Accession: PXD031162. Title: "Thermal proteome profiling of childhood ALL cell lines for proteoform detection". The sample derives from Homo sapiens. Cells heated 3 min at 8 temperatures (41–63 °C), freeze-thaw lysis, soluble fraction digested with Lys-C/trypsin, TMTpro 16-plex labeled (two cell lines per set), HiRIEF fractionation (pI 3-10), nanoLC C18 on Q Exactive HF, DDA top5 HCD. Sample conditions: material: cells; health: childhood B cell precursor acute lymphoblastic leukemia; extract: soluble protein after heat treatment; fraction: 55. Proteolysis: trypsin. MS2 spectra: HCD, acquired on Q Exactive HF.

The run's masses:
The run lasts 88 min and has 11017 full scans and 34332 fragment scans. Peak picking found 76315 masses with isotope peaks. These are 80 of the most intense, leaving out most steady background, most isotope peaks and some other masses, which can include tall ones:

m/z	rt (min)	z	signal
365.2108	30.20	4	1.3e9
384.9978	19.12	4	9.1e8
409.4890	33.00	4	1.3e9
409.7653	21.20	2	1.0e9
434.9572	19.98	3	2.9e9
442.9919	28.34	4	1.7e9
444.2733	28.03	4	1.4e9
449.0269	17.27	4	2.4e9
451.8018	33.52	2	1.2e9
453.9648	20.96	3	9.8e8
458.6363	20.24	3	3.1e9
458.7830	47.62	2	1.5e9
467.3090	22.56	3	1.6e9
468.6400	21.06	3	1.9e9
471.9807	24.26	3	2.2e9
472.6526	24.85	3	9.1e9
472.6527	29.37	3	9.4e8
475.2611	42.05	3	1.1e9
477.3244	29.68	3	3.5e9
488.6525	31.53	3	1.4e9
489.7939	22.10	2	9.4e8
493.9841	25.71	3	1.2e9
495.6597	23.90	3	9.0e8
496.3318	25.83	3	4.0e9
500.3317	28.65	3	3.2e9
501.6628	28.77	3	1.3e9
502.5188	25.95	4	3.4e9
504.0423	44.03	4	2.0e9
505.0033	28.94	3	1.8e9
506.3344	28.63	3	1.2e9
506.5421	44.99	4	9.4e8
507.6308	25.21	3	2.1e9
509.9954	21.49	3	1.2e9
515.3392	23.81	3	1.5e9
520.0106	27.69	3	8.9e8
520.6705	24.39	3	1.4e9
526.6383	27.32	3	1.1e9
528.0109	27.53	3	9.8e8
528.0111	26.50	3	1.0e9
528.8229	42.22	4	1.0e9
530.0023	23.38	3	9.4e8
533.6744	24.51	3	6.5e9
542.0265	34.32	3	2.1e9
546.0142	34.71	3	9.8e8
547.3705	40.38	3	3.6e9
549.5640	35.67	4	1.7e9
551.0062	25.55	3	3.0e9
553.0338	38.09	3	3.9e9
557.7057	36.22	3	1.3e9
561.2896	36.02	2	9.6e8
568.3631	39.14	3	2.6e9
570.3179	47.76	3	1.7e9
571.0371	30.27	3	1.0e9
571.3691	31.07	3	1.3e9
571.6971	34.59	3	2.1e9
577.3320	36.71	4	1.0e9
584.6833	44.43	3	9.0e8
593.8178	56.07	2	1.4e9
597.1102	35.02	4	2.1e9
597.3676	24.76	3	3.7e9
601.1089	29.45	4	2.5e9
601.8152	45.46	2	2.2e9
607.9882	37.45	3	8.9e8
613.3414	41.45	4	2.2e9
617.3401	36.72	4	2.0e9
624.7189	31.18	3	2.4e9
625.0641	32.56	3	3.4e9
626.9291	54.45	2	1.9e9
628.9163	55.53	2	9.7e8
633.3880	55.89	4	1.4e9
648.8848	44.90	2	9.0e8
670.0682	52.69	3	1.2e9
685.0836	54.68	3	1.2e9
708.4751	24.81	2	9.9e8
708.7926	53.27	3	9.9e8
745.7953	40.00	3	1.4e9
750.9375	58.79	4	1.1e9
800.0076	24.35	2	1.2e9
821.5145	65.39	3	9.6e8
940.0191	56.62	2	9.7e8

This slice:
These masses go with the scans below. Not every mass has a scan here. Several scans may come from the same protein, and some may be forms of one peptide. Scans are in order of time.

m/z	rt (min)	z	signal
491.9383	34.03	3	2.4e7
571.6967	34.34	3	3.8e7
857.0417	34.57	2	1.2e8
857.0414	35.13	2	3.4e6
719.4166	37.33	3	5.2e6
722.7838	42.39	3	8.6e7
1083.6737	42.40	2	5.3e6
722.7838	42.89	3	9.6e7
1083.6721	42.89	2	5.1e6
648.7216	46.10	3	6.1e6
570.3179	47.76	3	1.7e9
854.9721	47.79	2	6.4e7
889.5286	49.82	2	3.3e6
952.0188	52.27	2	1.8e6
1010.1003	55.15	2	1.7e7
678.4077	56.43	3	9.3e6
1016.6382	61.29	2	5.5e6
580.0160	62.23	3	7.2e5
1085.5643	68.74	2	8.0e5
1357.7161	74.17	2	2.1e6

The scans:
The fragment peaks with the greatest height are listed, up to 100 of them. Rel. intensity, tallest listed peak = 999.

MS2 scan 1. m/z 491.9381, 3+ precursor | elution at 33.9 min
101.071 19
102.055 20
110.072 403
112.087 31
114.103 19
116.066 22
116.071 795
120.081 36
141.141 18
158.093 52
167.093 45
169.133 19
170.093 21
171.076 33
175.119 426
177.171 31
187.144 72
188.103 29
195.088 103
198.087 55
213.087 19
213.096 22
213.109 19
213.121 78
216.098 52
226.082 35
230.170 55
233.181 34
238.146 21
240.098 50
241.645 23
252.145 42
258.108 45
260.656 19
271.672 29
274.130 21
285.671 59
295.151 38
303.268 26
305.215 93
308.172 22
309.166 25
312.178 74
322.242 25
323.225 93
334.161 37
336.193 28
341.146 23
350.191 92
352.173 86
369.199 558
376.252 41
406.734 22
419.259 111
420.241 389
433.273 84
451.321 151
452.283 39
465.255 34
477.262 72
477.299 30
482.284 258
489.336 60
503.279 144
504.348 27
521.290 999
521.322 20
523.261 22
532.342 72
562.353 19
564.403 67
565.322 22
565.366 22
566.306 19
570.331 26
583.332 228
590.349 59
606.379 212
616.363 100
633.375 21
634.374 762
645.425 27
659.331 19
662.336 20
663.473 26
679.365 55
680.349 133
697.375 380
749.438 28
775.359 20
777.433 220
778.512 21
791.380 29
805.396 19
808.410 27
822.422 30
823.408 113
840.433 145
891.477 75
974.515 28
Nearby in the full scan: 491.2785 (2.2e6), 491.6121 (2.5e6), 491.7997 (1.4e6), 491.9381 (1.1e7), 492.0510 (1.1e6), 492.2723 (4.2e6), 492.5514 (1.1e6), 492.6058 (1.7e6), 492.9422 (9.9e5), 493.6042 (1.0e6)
Rank 1: [+304.2071]-DTLE[+14.0157]NTIGHR
Conf.: high
Other possibilities: none
From: Enoyl-CoA delta isomerase 1, mitochondrial (ECI1, P42126)
Marked peaks: 175.119 y1, 312.178 y2, 369.199 y3, 482.284 y4, 241.645 y4++, 583.332 y5, 697.375 y6, 840.433 y7, 477.262 y8++, 420.241 b1, 521.290 b2, 634.374 b3, 777.433 b4, 891.477 b5, 158.093 y1-NH3, 295.151 y2-NH3, 352.173 y3-NH3, 465.255 y4-NH3, 565.322 y5-H2O, 566.306 y5-NH3, 679.365 y6-H2O, 680.349 y6-NH3, 822.422 y7-H2O, 823.408 y7-NH3, 503.279 b2-H2O, 616.363 b3-H2O, 974.515 b6-H2O, 606.379 a3, 749.438 a4, 167.093 internal GH-CO, 188.103 internal NT-CO, 195.088 internal GH, 198.087 internal NT-H2O, 216.098 internal NT, 240.098 internal E[+14.0157]N-H2O, 258.108 internal E[+14.0157]N, 308.172 internal IGH, 110.072 Imm-H, 112.087 Imm-R-NH3, 305.215 cleaved tag

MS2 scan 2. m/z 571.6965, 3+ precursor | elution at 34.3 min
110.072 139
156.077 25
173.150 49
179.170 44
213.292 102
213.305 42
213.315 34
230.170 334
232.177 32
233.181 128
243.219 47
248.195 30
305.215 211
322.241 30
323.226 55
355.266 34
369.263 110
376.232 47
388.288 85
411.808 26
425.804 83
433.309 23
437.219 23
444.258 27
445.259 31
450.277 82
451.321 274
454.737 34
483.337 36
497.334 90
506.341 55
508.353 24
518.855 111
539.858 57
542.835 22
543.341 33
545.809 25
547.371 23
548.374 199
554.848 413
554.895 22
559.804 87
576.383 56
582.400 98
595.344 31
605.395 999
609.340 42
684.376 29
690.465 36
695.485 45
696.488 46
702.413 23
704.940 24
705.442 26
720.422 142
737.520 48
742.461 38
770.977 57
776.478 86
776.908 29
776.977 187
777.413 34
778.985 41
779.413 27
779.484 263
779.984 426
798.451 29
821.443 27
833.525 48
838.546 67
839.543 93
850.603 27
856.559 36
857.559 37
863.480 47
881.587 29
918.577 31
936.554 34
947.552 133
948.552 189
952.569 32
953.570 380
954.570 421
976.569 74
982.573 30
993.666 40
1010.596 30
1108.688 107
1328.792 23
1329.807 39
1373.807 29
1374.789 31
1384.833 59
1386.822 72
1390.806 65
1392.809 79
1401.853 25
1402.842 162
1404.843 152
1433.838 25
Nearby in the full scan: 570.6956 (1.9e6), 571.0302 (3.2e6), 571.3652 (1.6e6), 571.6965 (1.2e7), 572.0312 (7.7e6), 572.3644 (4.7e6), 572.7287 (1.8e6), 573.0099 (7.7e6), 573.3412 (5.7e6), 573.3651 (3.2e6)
Rank 1: [+304.2071]-K[+304.2071]LE[+14.0157]DGPK[+304.2071]
Conf.: high
Other possibilities: none
From: Elongation factor 1-alpha 1 (EEF1A1, P68104) (or a close relative)
Marked peaks: 451.321 y1, 548.374 y2, 605.395 y3, 720.422 y4, 863.480 y5, 976.569 y6, 737.520 b1, 369.263 b1++, 850.603 b2, 425.804 b2++, 993.666 b3, 497.334 b3++, 1108.688 b4, 554.848 b4++, 433.309 y1-H2O, 702.413 y4-H2O, 305.215 cleaved tag

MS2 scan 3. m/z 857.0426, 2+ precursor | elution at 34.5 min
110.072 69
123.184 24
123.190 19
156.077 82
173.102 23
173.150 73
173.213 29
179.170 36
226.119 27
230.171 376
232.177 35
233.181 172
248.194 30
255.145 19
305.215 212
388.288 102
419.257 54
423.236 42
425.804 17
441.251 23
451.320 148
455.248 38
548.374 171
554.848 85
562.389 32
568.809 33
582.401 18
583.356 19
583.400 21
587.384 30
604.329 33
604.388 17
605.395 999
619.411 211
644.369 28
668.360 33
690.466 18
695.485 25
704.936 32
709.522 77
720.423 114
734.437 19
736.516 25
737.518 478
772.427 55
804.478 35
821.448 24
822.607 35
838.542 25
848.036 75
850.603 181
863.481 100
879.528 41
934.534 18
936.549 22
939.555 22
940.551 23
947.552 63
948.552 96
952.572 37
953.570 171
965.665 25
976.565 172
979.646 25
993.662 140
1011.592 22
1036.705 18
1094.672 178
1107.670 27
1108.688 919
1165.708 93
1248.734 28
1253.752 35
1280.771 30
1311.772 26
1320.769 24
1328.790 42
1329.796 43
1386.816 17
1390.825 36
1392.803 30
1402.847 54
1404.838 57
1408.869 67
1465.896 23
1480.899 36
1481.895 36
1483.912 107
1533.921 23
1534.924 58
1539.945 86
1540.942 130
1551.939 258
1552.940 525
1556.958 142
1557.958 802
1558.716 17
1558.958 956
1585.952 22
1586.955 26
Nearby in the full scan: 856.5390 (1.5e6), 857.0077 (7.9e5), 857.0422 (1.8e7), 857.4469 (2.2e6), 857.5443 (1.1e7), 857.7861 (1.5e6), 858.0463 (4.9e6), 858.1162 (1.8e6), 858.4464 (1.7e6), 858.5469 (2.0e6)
Same neutral mass as scan 2, at another charge and at about the same time. The peaks in common include scan 2's b4, b4++, y1, y2, y3, y4, y5 and y6.
Rank 1: [+304.2071]-K[+304.2071]LE[+14.0157]DGPK[+304.2071]
Conf.: high
Other possibilities: none
From: Elongation factor 1-alpha 1 (EEF1A1, P68104) (or a close relative)
Marked peaks: 451.320 y1, 548.374 y2, 605.395 y3, 720.423 y4, 863.481 y5, 976.565 y6, 737.518 b1, 850.603 b2, 993.662 b3, 1108.688 b4, 554.848 b4++, 1165.708 b5, 583.356 b5++, 587.384 y3-H2O, 423.236 y5-H2O++, 709.522 a1, 822.607 a2, 965.665 a3, 848.036 parent-H2O++, 305.215 cleaved tag

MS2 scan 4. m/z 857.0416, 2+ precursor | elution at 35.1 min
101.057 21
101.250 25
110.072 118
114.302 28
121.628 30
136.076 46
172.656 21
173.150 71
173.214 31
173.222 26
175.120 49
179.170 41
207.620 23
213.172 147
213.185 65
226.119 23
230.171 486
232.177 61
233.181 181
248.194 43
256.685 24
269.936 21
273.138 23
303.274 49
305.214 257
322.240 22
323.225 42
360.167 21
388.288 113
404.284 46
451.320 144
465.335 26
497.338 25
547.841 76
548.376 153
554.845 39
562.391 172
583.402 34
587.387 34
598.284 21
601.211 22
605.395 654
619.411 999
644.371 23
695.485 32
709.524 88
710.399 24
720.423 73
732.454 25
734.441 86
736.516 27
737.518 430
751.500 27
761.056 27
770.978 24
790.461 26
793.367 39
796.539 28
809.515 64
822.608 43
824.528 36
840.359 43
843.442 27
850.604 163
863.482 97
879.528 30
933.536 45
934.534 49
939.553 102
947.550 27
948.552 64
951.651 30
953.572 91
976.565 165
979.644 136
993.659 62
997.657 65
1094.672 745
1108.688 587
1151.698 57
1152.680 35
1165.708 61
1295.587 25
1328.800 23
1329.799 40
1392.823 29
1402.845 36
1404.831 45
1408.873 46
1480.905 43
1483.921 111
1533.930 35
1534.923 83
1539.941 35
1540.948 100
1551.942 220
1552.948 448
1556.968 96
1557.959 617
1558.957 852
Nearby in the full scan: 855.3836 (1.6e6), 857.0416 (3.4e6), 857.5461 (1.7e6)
Rank 1: not identified

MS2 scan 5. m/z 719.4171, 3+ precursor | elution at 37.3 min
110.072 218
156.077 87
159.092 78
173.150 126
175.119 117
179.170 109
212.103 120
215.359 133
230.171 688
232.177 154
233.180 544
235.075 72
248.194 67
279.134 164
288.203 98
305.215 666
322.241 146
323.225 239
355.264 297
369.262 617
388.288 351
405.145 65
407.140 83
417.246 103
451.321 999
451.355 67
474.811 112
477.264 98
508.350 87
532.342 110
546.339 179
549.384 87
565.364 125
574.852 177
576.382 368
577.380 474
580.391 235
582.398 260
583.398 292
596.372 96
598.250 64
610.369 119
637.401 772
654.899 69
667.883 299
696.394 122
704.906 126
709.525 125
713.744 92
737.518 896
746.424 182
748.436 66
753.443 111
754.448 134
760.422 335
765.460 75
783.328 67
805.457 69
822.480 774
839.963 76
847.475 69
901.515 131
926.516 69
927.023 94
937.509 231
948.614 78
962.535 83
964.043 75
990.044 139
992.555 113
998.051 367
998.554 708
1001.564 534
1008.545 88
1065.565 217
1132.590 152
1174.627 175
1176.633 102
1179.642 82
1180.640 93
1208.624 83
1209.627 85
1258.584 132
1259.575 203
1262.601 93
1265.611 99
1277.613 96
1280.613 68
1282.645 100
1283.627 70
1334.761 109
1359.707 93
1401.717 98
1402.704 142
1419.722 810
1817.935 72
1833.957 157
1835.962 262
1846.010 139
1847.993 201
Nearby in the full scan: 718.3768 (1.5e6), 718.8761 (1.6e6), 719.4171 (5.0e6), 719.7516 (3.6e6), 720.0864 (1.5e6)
Rank 1: [+304.2071]-K[+304.2071]PNE[+14.0157]GADGQWK[+304.2071]
Conf.: high
Other possibilities: none
From: SERPINE1 mRNA-binding protein 1 (SERBP1, Q8NC51)
Marked peaks: 451.321 y1, 637.401 y2, 765.460 y3, 822.480 y4, 937.509 y5, 1008.545 y6, 1065.565 y7, 1208.624 y8, 1419.722 y10, 737.518 b1, 369.262 b1++, 948.614 b3, 474.811 b3++, 546.339 b4++, 574.852 b5++, 610.369 b6++, 1334.761 b7, 667.883 b7++, 696.394 b8++, 760.422 b9++, 748.436 y3-NH3, 805.457 y4-NH3, 1401.717 y10-H2O, 1402.704 y10-NH3, 709.525 a1, 713.744 parent-NH3+++, 598.250 internal PNE[+14.0157]GAD, 159.092 Imm-W, 305.215 cleaved tag, 1209.627 y8 isotope

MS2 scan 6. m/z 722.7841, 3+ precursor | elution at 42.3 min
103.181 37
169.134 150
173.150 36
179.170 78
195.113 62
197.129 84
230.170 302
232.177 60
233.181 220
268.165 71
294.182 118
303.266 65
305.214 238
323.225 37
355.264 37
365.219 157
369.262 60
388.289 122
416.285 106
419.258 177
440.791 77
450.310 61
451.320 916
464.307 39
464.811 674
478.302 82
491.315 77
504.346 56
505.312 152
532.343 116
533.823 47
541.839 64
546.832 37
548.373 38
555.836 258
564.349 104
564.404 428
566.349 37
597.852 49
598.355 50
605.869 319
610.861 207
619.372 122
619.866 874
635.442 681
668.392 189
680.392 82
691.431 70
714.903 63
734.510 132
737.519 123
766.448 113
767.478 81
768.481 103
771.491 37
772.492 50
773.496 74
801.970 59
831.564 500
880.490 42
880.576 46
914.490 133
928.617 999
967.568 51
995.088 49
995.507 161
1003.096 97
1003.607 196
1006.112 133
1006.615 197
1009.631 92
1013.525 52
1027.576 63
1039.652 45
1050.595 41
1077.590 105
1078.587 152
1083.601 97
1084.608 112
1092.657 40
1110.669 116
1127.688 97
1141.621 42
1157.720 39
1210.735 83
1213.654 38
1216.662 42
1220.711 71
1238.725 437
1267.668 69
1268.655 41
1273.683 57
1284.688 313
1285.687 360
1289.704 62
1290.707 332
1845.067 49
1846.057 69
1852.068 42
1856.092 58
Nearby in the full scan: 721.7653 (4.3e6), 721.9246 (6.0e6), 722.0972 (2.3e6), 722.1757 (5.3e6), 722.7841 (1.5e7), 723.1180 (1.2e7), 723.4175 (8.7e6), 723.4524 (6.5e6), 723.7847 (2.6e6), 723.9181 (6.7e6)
Rank 1: [+304.2071]-K[+304.2071]E[+14.0157]ETQPPVALK[+304.2071]
Conf.: high
Other possibilities: none
From: SERPINE1 mRNA-binding protein 1 (SERBP1, Q8NC51)
Marked peaks: 451.320 y1, 564.404 y2, 635.442 y3, 734.510 y4, 831.564 y5, 416.285 y5++, 928.617 y6, 464.811 y6++, 1157.720 y8, 737.519 b1, 369.262 b1++, 880.576 b2, 440.791 b2++, 505.312 b3++, 1110.669 b4, 555.836 b4++, 1238.725 b5, 619.866 b5++, 668.392 b6++, 766.448 b8++, 801.970 b9++, 1039.652 y7-NH3, 1092.657 b4-H2O, 546.832 b4-H2O++, 1220.711 b5-H2O, 610.861 b5-H2O++, 1210.735 a5, 169.134 internal PV-CO, 195.113 internal PP, 197.129 internal PV, 268.165 internal PVA, 294.182 internal PPV, 365.219 internal PPVA, 478.302 internal PPVAL, 305.214 cleaved tag

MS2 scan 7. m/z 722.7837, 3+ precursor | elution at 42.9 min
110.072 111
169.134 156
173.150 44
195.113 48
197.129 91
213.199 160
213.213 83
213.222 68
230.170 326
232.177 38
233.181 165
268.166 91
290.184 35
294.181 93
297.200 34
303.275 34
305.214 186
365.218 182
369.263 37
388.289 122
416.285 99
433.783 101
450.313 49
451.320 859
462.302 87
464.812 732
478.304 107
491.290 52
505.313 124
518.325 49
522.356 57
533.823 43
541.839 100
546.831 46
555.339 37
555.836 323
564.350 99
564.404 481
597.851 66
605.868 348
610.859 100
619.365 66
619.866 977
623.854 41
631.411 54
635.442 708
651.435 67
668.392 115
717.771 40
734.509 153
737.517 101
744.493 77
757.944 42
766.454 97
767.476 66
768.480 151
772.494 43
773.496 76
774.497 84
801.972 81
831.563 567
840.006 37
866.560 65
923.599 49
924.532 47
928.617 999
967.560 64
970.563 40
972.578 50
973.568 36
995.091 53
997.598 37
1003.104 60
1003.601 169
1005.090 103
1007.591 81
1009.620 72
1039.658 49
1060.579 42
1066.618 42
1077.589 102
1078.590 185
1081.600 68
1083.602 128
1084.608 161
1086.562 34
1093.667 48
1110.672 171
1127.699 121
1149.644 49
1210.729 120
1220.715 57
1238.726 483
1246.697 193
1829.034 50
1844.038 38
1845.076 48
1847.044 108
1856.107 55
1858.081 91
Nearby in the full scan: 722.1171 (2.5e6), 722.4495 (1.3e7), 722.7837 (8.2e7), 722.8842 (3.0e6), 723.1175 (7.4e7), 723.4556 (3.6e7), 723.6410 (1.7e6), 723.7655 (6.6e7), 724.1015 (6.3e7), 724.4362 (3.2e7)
Same precursor as scan 6. A modification may sit on another residue here, which would move the fragments between the two sites. The peaks in common include scan 6's y1, y2, y3, y4, y5, y5++, y6 and y6++.
Rank 1: [+304.2071]-K[+304.2071]EE[+14.0157]TQPPVALK[+304.2071]
Conf.: high
Other possibilities: none
From: SERPINE1 mRNA-binding protein 1 (SERBP1, Q8NC51)
Marked peaks: 451.320 y1, 564.404 y2, 635.442 y3, 734.509 y4, 831.563 y5, 416.285 y5++, 928.617 y6, 464.812 y6++, 737.517 b1, 369.263 b1++, 866.560 b2, 433.783 b2++, 1009.620 b3, 505.313 b3++, 1110.672 b4, 555.836 b4++, 1238.726 b5, 619.866 b5++, 668.392 b6++, 766.454 b8++, 801.972 b9++, 1039.658 y7-NH3, 546.831 b4-H2O++, 1220.715 b5-H2O, 610.859 b5-H2O++, 757.944 b8-NH3++, 1210.729 a5, 169.134 internal PV-CO, 195.113 internal PP, 197.129 internal PV, 268.166 internal PVA, 294.181 internal PPV, 365.218 internal PPVA, 478.304 internal PPVAL, 305.214 cleaved tag

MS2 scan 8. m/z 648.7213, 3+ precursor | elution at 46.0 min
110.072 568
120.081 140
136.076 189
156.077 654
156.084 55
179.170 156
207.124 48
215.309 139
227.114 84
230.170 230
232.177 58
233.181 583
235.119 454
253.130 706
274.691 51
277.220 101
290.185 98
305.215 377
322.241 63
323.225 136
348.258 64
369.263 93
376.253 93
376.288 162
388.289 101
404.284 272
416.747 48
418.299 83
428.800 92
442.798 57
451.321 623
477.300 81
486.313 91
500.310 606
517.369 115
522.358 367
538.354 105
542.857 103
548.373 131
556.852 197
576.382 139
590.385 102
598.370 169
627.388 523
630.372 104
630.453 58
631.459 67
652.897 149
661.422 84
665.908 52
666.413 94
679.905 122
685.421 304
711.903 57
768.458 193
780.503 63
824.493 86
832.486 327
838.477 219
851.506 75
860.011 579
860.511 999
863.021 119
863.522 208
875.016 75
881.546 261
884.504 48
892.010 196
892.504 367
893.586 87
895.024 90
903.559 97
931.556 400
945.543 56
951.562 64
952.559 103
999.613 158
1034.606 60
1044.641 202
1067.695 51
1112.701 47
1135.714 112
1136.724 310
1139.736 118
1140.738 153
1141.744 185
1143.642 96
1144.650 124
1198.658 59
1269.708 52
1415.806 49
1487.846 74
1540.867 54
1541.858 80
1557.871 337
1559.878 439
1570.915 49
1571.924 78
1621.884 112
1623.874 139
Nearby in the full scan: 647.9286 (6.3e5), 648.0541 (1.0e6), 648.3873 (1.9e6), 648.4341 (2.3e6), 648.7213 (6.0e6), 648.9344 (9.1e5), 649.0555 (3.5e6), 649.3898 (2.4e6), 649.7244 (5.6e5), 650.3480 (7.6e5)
Rank 1: [+304.2071]-K[+304.2071]FDLM[+15.9949]YAK[+304.2071]
Conf.: very high
Other possibilities: none
From: Tubulin alpha-1A chain (TUBA1A, Q71U36) (or a close relative)
Marked peaks: 451.321 y1, 522.358 y2, 685.421 y3, 945.543 y5, 369.263 b1++, 442.798 b2++, 999.613 b3, 500.310 b3++, 1112.701 b4, 556.852 b4++, 630.372 b5++, 711.903 b6++, 768.458 y4-CH4SO, 881.546 y5-CH4SO, 1143.642 y7-CH4SO, 627.388 parent-CH4SO+++, 120.081 Imm-F, 136.076 Imm-Y, 305.215 cleaved tag, 1144.650 y7-CH4SO isotope

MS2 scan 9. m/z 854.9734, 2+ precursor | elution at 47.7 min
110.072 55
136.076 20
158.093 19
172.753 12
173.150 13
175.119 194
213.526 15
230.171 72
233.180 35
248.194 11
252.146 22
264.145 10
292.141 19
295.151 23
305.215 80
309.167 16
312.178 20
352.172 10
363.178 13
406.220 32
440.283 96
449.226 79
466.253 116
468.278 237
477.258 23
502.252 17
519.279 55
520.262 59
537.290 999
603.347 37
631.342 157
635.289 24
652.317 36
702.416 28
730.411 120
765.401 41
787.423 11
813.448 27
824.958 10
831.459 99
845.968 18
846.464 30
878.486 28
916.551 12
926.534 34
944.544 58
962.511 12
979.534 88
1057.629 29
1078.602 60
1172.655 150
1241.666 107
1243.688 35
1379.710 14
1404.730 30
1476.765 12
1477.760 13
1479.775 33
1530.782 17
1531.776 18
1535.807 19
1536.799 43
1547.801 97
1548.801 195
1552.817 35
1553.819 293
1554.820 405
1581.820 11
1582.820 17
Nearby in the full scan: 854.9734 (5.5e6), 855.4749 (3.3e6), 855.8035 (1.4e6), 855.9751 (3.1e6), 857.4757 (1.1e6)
Rank 1: [+304.2071]-YYVTIIDAPGHR
Conf.: very high
Other possibilities: none
From: Elongation factor 1-alpha 1 (EEF1A1, P68104) (or a close relative)
Marked peaks: 175.119 y1, 312.178 y2, 466.253 y4, 537.290 y5, 652.317 y6, 765.401 y7, 878.486 y8, 979.534 y9, 1078.602 y10, 1241.666 y11, 468.278 b1, 631.342 b2, 730.411 b3, 831.459 b4, 944.544 b5, 1057.629 b6, 1172.655 b7, 1243.688 b8, 158.093 y1-NH3, 295.151 y2-NH3, 352.172 y3-NH3, 449.226 y4-NH3, 520.262 y5-NH3, 635.289 y6-NH3, 962.511 y9-NH3, 813.448 b4-H2O, 926.534 b5-H2O, 440.283 a1, 603.347 a2, 702.416 a3, 916.551 a5, 845.968 parent-H2O++, 846.464 parent-NH3++, 292.141 internal PGH, 363.178 internal APGH, 110.072 Imm-H, 136.076 Imm-Y, 305.215 cleaved tag

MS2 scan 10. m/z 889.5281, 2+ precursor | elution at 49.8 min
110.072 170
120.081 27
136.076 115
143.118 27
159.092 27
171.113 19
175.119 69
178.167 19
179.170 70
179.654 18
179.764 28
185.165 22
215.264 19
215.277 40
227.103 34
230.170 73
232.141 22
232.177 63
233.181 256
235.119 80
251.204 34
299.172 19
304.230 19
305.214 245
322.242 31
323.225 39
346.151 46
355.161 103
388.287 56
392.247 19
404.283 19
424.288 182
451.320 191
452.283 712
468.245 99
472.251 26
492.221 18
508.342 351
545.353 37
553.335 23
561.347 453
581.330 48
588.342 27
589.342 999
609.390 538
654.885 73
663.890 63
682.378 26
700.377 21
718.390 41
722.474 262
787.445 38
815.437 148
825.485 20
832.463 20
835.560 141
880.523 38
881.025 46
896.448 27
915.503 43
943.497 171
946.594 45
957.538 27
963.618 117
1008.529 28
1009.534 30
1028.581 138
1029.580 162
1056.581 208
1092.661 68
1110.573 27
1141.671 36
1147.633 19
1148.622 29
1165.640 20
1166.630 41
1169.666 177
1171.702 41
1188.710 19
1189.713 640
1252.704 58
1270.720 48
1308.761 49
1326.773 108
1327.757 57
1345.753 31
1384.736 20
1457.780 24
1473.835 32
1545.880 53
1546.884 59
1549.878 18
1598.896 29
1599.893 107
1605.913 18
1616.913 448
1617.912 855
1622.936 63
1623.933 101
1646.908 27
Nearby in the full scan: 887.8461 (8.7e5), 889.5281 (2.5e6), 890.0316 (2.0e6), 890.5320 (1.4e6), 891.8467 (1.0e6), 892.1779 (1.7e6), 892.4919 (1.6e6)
Rank 1: [+304.2071]-FHPEQLITGK[+304.2071]
Conf.: very high
Other possibilities: none
From: Tubulin alpha-1A chain (TUBA1A, Q71U36) (or a close relative)
Marked peaks: 451.320 y1, 508.342 y2, 609.390 y3, 722.474 y4, 835.560 y5, 963.618 y6, 1092.661 y7, 1189.713 y8, 1326.773 y9, 663.890 y9++, 452.283 b1, 589.342 b2, 815.437 b4, 943.497 b5, 472.251 b5++, 1056.581 b6, 1169.666 b7, 1270.720 b8, 946.594 y6-NH3, 1171.702 y8-H2O, 1308.761 y9-H2O, 654.885 y9-H2O++, 1252.704 b8-H2O, 424.288 a1, 561.347 a2, 787.445 a4, 915.503 a5, 1028.581 a6, 1141.671 a7, 880.523 parent-H2O++, 227.103 internal PE, 235.119 internal HP, 355.161 internal PEQ, 468.245 internal PEQL, 492.221 internal HPEQ, 581.330 internal PEQLI, 682.378 internal PEQLIT, 110.072 Imm-H, 120.081 Imm-F, 305.214 cleaved tag, 881.025 parent-H2O++ isotope, 1029.580 a6 isotope

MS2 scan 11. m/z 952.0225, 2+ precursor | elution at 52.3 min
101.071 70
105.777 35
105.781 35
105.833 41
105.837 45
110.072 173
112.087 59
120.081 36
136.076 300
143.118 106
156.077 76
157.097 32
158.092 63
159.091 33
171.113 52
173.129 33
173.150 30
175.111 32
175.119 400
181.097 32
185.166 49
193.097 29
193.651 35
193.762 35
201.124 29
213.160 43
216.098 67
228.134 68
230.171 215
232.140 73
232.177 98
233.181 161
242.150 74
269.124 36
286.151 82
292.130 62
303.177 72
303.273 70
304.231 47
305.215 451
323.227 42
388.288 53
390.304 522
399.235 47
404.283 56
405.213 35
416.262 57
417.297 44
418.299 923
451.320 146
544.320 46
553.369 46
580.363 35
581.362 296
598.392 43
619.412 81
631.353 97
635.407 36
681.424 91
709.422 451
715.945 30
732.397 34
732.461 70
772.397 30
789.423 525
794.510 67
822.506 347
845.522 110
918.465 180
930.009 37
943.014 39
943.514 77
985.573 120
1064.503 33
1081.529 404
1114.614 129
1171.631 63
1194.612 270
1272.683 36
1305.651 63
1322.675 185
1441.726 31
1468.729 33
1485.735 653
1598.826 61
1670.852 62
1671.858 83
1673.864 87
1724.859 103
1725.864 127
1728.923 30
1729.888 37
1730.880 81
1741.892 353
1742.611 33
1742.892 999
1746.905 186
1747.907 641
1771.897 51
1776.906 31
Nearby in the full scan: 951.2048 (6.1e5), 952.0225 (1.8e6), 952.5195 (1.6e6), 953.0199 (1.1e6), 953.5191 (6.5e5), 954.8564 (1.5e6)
Rank 1: [+304.2071]-IYQIYEGTSQIQR
Conf.: very high
Other possibilities: none
From: Medium-chain specific acyl-CoA dehydrogenase, mitochondrial (ACADM, P11310)
Marked peaks: 175.119 y1, 303.177 y2, 416.262 y3, 544.320 y4, 631.353 y5, 732.397 y6, 789.423 y7, 918.465 y8, 1081.529 y9, 1194.612 y10, 1322.675 y11, 1485.735 y12, 418.299 b1, 581.362 b2, 709.422 b3, 822.506 b4, 985.573 b5, 1114.614 b6, 1171.631 b7, 1272.683 b8, 1728.923 b12, 158.092 y1-NH3, 286.151 y2-NH3, 399.235 y3-NH3, 772.397 y7-NH3, 1064.503 y9-NH3, 1305.651 y11-NH3, 390.304 a1, 553.369 a2, 681.424 a3, 794.510 a4, 943.014 parent-H2O++, 216.098 internal SQ, 242.150 internal QI, 292.130 internal YQ, 405.213 internal YQI, 101.071 Imm-Q, 112.087 Imm-R-NH3, 136.076 Imm-Y, 305.215 cleaved tag, 943.514 parent-H2O++ isotope

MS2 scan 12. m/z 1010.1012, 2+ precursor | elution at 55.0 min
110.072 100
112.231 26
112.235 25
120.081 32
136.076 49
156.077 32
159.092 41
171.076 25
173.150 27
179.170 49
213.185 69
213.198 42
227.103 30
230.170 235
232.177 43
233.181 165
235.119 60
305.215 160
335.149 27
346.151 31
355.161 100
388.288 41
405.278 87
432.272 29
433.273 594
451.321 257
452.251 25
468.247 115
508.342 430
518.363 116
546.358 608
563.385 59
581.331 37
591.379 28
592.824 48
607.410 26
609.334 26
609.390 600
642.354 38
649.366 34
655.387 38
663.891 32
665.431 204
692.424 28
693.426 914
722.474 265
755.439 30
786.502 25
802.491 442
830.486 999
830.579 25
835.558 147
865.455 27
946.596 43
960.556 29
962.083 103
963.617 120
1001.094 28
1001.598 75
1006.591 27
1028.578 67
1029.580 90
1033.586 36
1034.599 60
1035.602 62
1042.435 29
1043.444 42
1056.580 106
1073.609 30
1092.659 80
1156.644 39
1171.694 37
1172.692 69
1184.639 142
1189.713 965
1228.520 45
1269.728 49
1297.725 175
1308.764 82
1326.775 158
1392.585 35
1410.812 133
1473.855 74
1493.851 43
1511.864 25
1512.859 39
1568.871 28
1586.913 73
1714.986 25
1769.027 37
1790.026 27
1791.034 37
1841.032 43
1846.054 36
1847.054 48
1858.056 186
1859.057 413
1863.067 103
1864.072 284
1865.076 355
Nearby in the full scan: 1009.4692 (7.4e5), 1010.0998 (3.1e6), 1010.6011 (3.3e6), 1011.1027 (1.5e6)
Against scan 10, this peptide measures about 241.15 Da heavier. Shared peaks include scan 10's y3, y4, y5, y6, y7, y8, y9 and y9++. Moved by the same mass, divided by the ion's charge: scan 10's b1 to 693.426 (b3 here), b2 to 830.486 (b4 here), b4 to 1056.580 (b6 here), b5 to 1184.639 (b7 here), b5++ to 592.824 (b7++ here).
Rank 1: [+304.2071]-QLFHPEQLITGK[+304.2071]
Conf.: moderate
Other possibilities: [+304.2071]-QIFHPEQLITGK[+304.2071] - very low
The sequence fits with Ile and with Leu.
From: Tubulin alpha-1A chain (TUBA1A, Q71U36) (or a close relative)
Marked peaks for the leading candidate: 451.321 y1, 508.342 y2, 609.390 y3, 722.474 y4, 835.558 y5, 963.617 y6, 1092.659 y7, 1189.713 y8, 1326.775 y9, 663.891 y9++, 1586.913 y11, 433.273 b1, 546.358 b2, 693.426 b3, 830.486 b4, 1056.580 b6, 1184.639 b7, 592.824 b7++, 1297.725 b8, 649.366 b8++, 1410.812 b9, 1511.864 b10, 1568.871 b11, 591.379 y3-H2O, 946.596 y6-NH3, 1171.694 y8-H2O, 1172.692 y8-NH3, 1308.764 y9-H2O, 1493.851 b10-H2O, 405.278 a1, 518.363 a2, 665.431 a3, 802.491 a4, 1156.644 a7, 1269.728 a8, 1001.094 parent-H2O++, 227.103 internal PE, 235.119 internal HP, 355.161 internal PEQ, 468.247 internal PEQL, 581.331 internal PEQLI, 110.072 Imm-H, 120.081 Imm-F, 305.215 cleaved tag, 1512.859 b10 isotope

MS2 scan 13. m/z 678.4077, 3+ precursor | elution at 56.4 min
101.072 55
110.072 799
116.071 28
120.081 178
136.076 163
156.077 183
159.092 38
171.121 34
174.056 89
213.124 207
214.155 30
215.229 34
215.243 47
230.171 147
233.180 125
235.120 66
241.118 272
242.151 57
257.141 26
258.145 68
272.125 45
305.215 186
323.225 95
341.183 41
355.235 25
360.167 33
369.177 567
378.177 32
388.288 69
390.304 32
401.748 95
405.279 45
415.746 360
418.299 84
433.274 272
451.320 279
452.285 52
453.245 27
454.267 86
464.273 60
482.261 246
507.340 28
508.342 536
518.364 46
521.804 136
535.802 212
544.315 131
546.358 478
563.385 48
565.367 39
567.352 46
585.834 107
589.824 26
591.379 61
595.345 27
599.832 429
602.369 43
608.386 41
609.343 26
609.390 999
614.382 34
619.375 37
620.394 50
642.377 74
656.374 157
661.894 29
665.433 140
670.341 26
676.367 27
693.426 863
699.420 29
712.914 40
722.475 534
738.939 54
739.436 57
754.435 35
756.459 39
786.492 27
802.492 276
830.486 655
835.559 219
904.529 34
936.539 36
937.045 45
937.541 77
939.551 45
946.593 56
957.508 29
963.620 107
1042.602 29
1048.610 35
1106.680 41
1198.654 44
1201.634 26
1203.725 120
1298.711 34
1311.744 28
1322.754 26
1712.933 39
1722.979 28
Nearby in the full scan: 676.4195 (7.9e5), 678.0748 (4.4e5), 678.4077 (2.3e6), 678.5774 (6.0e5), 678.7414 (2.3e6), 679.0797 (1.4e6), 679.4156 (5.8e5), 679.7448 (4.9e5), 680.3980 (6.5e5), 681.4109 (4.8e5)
Against scan 10, this peptide measures about 255.16 Da heavier. The peaks in common include scan 10's y1, y2, y3, y4, y5 and y6. Shifted by that mass, divided by the ion's charge: that scan's b5 to 1198.654 (b7 here), b5++ to 599.832 (b7++ here), b6 to 1311.744 (b8 here).
Rank 1: [+304.2071]-QLFHPE[+14.0157]QLITGK[+304.2071]
Conf.: moderate
Other possibilities: [+304.2071]-QIFHPE[+14.0157]QLITGK[+304.2071] - very low
The sequence fits with Ile and with Leu.
From: Tubulin alpha-1A chain (TUBA1A, Q71U36) (or a close relative)
Marked peaks for the leading candidate: 451.320 y1, 508.342 y2, 609.390 y3, 722.475 y4, 835.559 y5, 963.620 y6, 1106.680 y7, 1203.725 y8, 602.369 y8++, 433.274 b1, 546.358 b2, 693.426 b3, 830.486 b4, 415.746 b4++, 464.273 b5++, 535.802 b6++, 1198.654 b7, 599.832 b7++, 1311.744 b8, 656.374 b8++, 712.914 b9++, 591.379 y3-H2O, 946.593 y6-NH3, 661.894 y9-H2O++, 754.435 b10-H2O++, 405.279 a1, 518.364 a2, 665.433 a3, 802.492 a4, 213.124 internal PE[+14.0157]-CO, 214.155 internal QL-CO, 235.120 internal HP, 241.118 internal PE[+14.0157], 242.151 internal QL, 272.125 internal E[+14.0157]Q, 355.235 internal QLI, 360.167 internal HPE[+14.0157]-H2O, 369.177 internal PE[+14.0157]Q, 378.177 internal HPE[+14.0157], 482.261 internal PE[+14.0157]QL, 595.345 internal PE[+14.0157]QLI, 101.072 Imm-Q, 110.072 Imm-H, 120.081 Imm-F, 305.215 cleaved tag

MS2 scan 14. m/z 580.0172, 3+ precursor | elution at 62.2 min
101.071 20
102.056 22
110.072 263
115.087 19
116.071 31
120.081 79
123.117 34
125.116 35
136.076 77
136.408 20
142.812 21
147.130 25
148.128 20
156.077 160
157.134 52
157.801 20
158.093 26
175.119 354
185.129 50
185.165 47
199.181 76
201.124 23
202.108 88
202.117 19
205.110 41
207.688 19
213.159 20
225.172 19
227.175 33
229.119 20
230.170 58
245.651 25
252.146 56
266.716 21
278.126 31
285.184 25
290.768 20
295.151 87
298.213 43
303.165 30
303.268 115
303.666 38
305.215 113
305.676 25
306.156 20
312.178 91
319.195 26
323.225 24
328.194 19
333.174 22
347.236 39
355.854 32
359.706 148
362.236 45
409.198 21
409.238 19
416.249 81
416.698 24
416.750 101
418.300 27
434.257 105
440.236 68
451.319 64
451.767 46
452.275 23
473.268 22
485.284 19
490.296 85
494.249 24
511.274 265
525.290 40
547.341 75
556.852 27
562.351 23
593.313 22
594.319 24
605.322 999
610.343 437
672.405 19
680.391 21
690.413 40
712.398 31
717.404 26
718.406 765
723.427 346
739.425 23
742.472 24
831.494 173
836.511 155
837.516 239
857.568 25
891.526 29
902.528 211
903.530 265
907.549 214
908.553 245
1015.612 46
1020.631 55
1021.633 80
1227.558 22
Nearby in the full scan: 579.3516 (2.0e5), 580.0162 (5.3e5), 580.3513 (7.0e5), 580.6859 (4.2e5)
Rank 1: [+304.2071]-GQDLLALIVAQHR
Conf.: very high
Other possibilities: none
From: Chromodomain-helicase-DNA-binding protein 1-like (CHD1L, Q86WJ1)
Marked peaks: 175.119 y1, 312.178 y2, 440.236 y3, 511.274 y4, 610.343 y5, 305.676 y5++, 723.427 y6, 836.511 y7, 907.549 y8, 1020.631 y9, 362.236 b1, 490.296 b2, 605.322 b3, 718.406 b4, 831.494 b5, 902.528 b6, 1015.612 b7, 158.093 y1-NH3, 295.151 y2-NH3, 494.249 y4-NH3, 593.313 y5-NH3, 680.391 y12-NH3++, 473.268 b2-NH3, 690.413 a4, 157.134 internal LA-CO, 185.129 internal LA, 185.165 internal IV-CO, 199.181 internal LL-CO, 201.124 internal DL-CO, 213.159 internal IV, 227.175 internal LL, 229.119 internal DL, 298.213 internal LLA, 101.071 Imm-Q, 110.072 Imm-H, 305.215 cleaved tag, 908.553 y8 isotope

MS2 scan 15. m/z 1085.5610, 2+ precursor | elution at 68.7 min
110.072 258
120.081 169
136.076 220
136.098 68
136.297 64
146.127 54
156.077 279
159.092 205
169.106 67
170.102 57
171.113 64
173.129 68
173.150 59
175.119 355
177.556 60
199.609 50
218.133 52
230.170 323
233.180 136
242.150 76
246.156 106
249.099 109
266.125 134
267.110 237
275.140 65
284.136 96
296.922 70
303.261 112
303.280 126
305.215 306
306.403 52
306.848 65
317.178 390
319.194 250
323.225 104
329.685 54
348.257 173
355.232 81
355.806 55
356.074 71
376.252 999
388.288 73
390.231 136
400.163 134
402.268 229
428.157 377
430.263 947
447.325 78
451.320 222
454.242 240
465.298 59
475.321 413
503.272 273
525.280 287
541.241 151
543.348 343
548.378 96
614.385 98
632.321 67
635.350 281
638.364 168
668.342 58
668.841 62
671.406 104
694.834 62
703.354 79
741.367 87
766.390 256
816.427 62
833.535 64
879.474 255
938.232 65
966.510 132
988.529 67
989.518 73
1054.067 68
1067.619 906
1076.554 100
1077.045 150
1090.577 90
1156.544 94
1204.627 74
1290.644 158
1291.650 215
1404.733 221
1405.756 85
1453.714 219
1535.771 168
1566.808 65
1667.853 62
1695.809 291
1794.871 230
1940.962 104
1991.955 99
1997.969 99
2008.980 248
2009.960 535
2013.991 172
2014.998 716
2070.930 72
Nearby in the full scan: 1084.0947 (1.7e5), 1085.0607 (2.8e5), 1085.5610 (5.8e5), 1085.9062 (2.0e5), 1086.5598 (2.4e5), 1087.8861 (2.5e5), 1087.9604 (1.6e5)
Rank 1: [+304.2071]-AVC[+57.0215]MLSNTTAIAEAWAR isolated at M+1
Conf.: low
Other possibilities: [+304.2071]-AVC[+57.0215]MLSN[+0.9840]TTAIAEAWAR - very low
A deamidated peptide is hard to tell from a heavier isotope of the unmodified one.
From: Tubulin alpha-1A chain (TUBA1A, Q71U36) (or a close relative), if the peptide is right
Marked peaks for the leading candidate: 175.119 y1, 246.156 y2, 503.272 y4, 632.321 y5, 703.354 y6, 988.529 y9, 1290.644 y12, 376.252 b1, 475.321 b2, 635.350 b3, 766.390 b4, 879.474 b5, 966.510 b6, 348.257 a1, 447.325 a2, 1076.554 parent-NH3++, 159.092 Imm-W, 305.215 cleaved tag, 1291.650 y12 isotope

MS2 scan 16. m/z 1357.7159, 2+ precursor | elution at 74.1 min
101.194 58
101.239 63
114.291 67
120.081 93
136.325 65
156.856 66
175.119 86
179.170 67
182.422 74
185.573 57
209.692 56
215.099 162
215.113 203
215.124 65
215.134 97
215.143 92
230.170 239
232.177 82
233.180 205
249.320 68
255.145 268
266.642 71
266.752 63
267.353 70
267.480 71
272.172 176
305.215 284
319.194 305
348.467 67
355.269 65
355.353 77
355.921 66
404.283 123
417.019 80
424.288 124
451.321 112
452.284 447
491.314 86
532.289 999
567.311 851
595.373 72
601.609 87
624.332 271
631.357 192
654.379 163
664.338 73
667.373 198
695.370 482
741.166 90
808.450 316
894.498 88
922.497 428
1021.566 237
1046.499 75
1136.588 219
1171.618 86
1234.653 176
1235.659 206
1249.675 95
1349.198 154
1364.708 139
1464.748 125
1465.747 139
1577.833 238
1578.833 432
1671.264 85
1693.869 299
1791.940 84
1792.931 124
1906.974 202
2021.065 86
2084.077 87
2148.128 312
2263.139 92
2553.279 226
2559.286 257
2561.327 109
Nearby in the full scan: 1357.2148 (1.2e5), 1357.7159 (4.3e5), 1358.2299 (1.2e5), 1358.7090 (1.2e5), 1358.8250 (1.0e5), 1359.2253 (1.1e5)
Rank 1: [+304.2071]-FDGALNVDLTEFQTNLVPYPR isolated at M+1
Conf.: high
Other possibilities: none
From: Tubulin alpha-1A chain (TUBA1A, Q71U36) (or a close relative)
Marked peaks: 175.119 y1, 272.172 y2, 532.289 y4, 631.357 y5, 1234.653 y10, 1464.748 y12, 1577.833 y13, 1791.940 y15, 452.284 b1, 567.311 b2, 624.332 b3, 695.370 b4, 808.450 b5, 922.497 b6, 1021.566 b7, 1136.588 b8, 1249.675 b9, 255.145 y2-NH3, 424.288 a1, 667.373 a4, 894.498 a6, 120.081 Imm-F, 305.215 cleaved tag, 1235.659 y10 isotope, 1465.747 y12 isotope, 1578.833 y13 isotope, 1792.931 y15 isotope

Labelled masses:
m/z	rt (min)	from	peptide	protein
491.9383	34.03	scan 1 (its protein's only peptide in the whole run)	[+304.2071]-DTLE[+14.0157]NTIGHR	ECI1 (rests on one peptide)
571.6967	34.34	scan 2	[+304.2071]-K[+304.2071]LE[+14.0157]DGPK[+304.2071]	EEF1A1 (or a close relative)
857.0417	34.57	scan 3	[+304.2071]-K[+304.2071]LE[+14.0157]DGPK[+304.2071]	EEF1A1 (or a close relative)
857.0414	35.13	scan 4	unassigned	-
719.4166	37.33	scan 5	[+304.2071]-K[+304.2071]PNE[+14.0157]GADGQWK[+304.2071]	SERBP1
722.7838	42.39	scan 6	[+304.2071]-K[+304.2071]E[+14.0157]ETQPPVALK[+304.2071]	SERBP1
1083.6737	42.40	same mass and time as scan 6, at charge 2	[+304.2071]-K[+304.2071]E[+14.0157]ETQPPVALK[+304.2071]	SERBP1
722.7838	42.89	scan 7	[+304.2071]-K[+304.2071]EE[+14.0157]TQPPVALK[+304.2071]	SERBP1
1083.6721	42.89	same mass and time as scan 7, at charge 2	[+304.2071]-K[+304.2071]EE[+14.0157]TQPPVALK[+304.2071]	SERBP1
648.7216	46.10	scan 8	[+304.2071]-K[+304.2071]FDLM[+15.9949]YAK[+304.2071]	TUBA1A (or a close relative)
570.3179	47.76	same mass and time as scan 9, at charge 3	[+304.2071]-YYVTIIDAPGHR	EEF1A1 (or a close relative)
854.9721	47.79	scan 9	[+304.2071]-YYVTIIDAPGHR	EEF1A1 (or a close relative)
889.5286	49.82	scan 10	[+304.2071]-FHPEQLITGK[+304.2071]	TUBA1A (or a close relative)
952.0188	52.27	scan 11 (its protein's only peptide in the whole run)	[+304.2071]-IYQIYEGTSQIQR	ACADM (rests on one peptide)
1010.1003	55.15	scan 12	[+304.2071]-QLFHPEQLITGK[+304.2071] (I or L uncertain)	TUBA1A (or a close relative)
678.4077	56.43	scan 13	[+304.2071]-QLFHPE[+14.0157]QLITGK[+304.2071] (I or L uncertain)	TUBA1A (or a close relative)
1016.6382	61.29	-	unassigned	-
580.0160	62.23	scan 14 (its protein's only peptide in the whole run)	[+304.2071]-GQDLLALIVAQHR	CHD1L (rests on one peptide)
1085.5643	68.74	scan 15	[+304.2071]-AVC[+57.0215]MLSNTTAIAEAWAR isolated at M+1 (uncertain)	TUBA1A (or a close relative), if the peptide is right
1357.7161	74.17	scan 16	[+304.2071]-FDGALNVDLTEFQTNLVPYPR isolated at M+1	TUBA1A (or a close relative)

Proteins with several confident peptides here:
- Scans 2, 3 and 9: 2 peptides of Elongation factor 1-alpha 1 (EEF1A1, P68104). These scans cover residues 85-96 and 386-392 of its 462 residues. Each could also come from a close relative.
- Scans 5, 6 and 7: 2 peptides of SERPINE1 mRNA-binding protein 1 (SERBP1, Q8NC51). These scans cover residues 92-102 and 310-320 of its 408 residues.
- Scans 8, 10, 12, 13 and 16: 4 peptides of Tubulin alpha-1A chain (TUBA1A, Q71U36). These scans cover residues 85-96, 244-264 and 394-401 of its 451 residues. Each could also come from a close relative. Scan 15 may belong here too.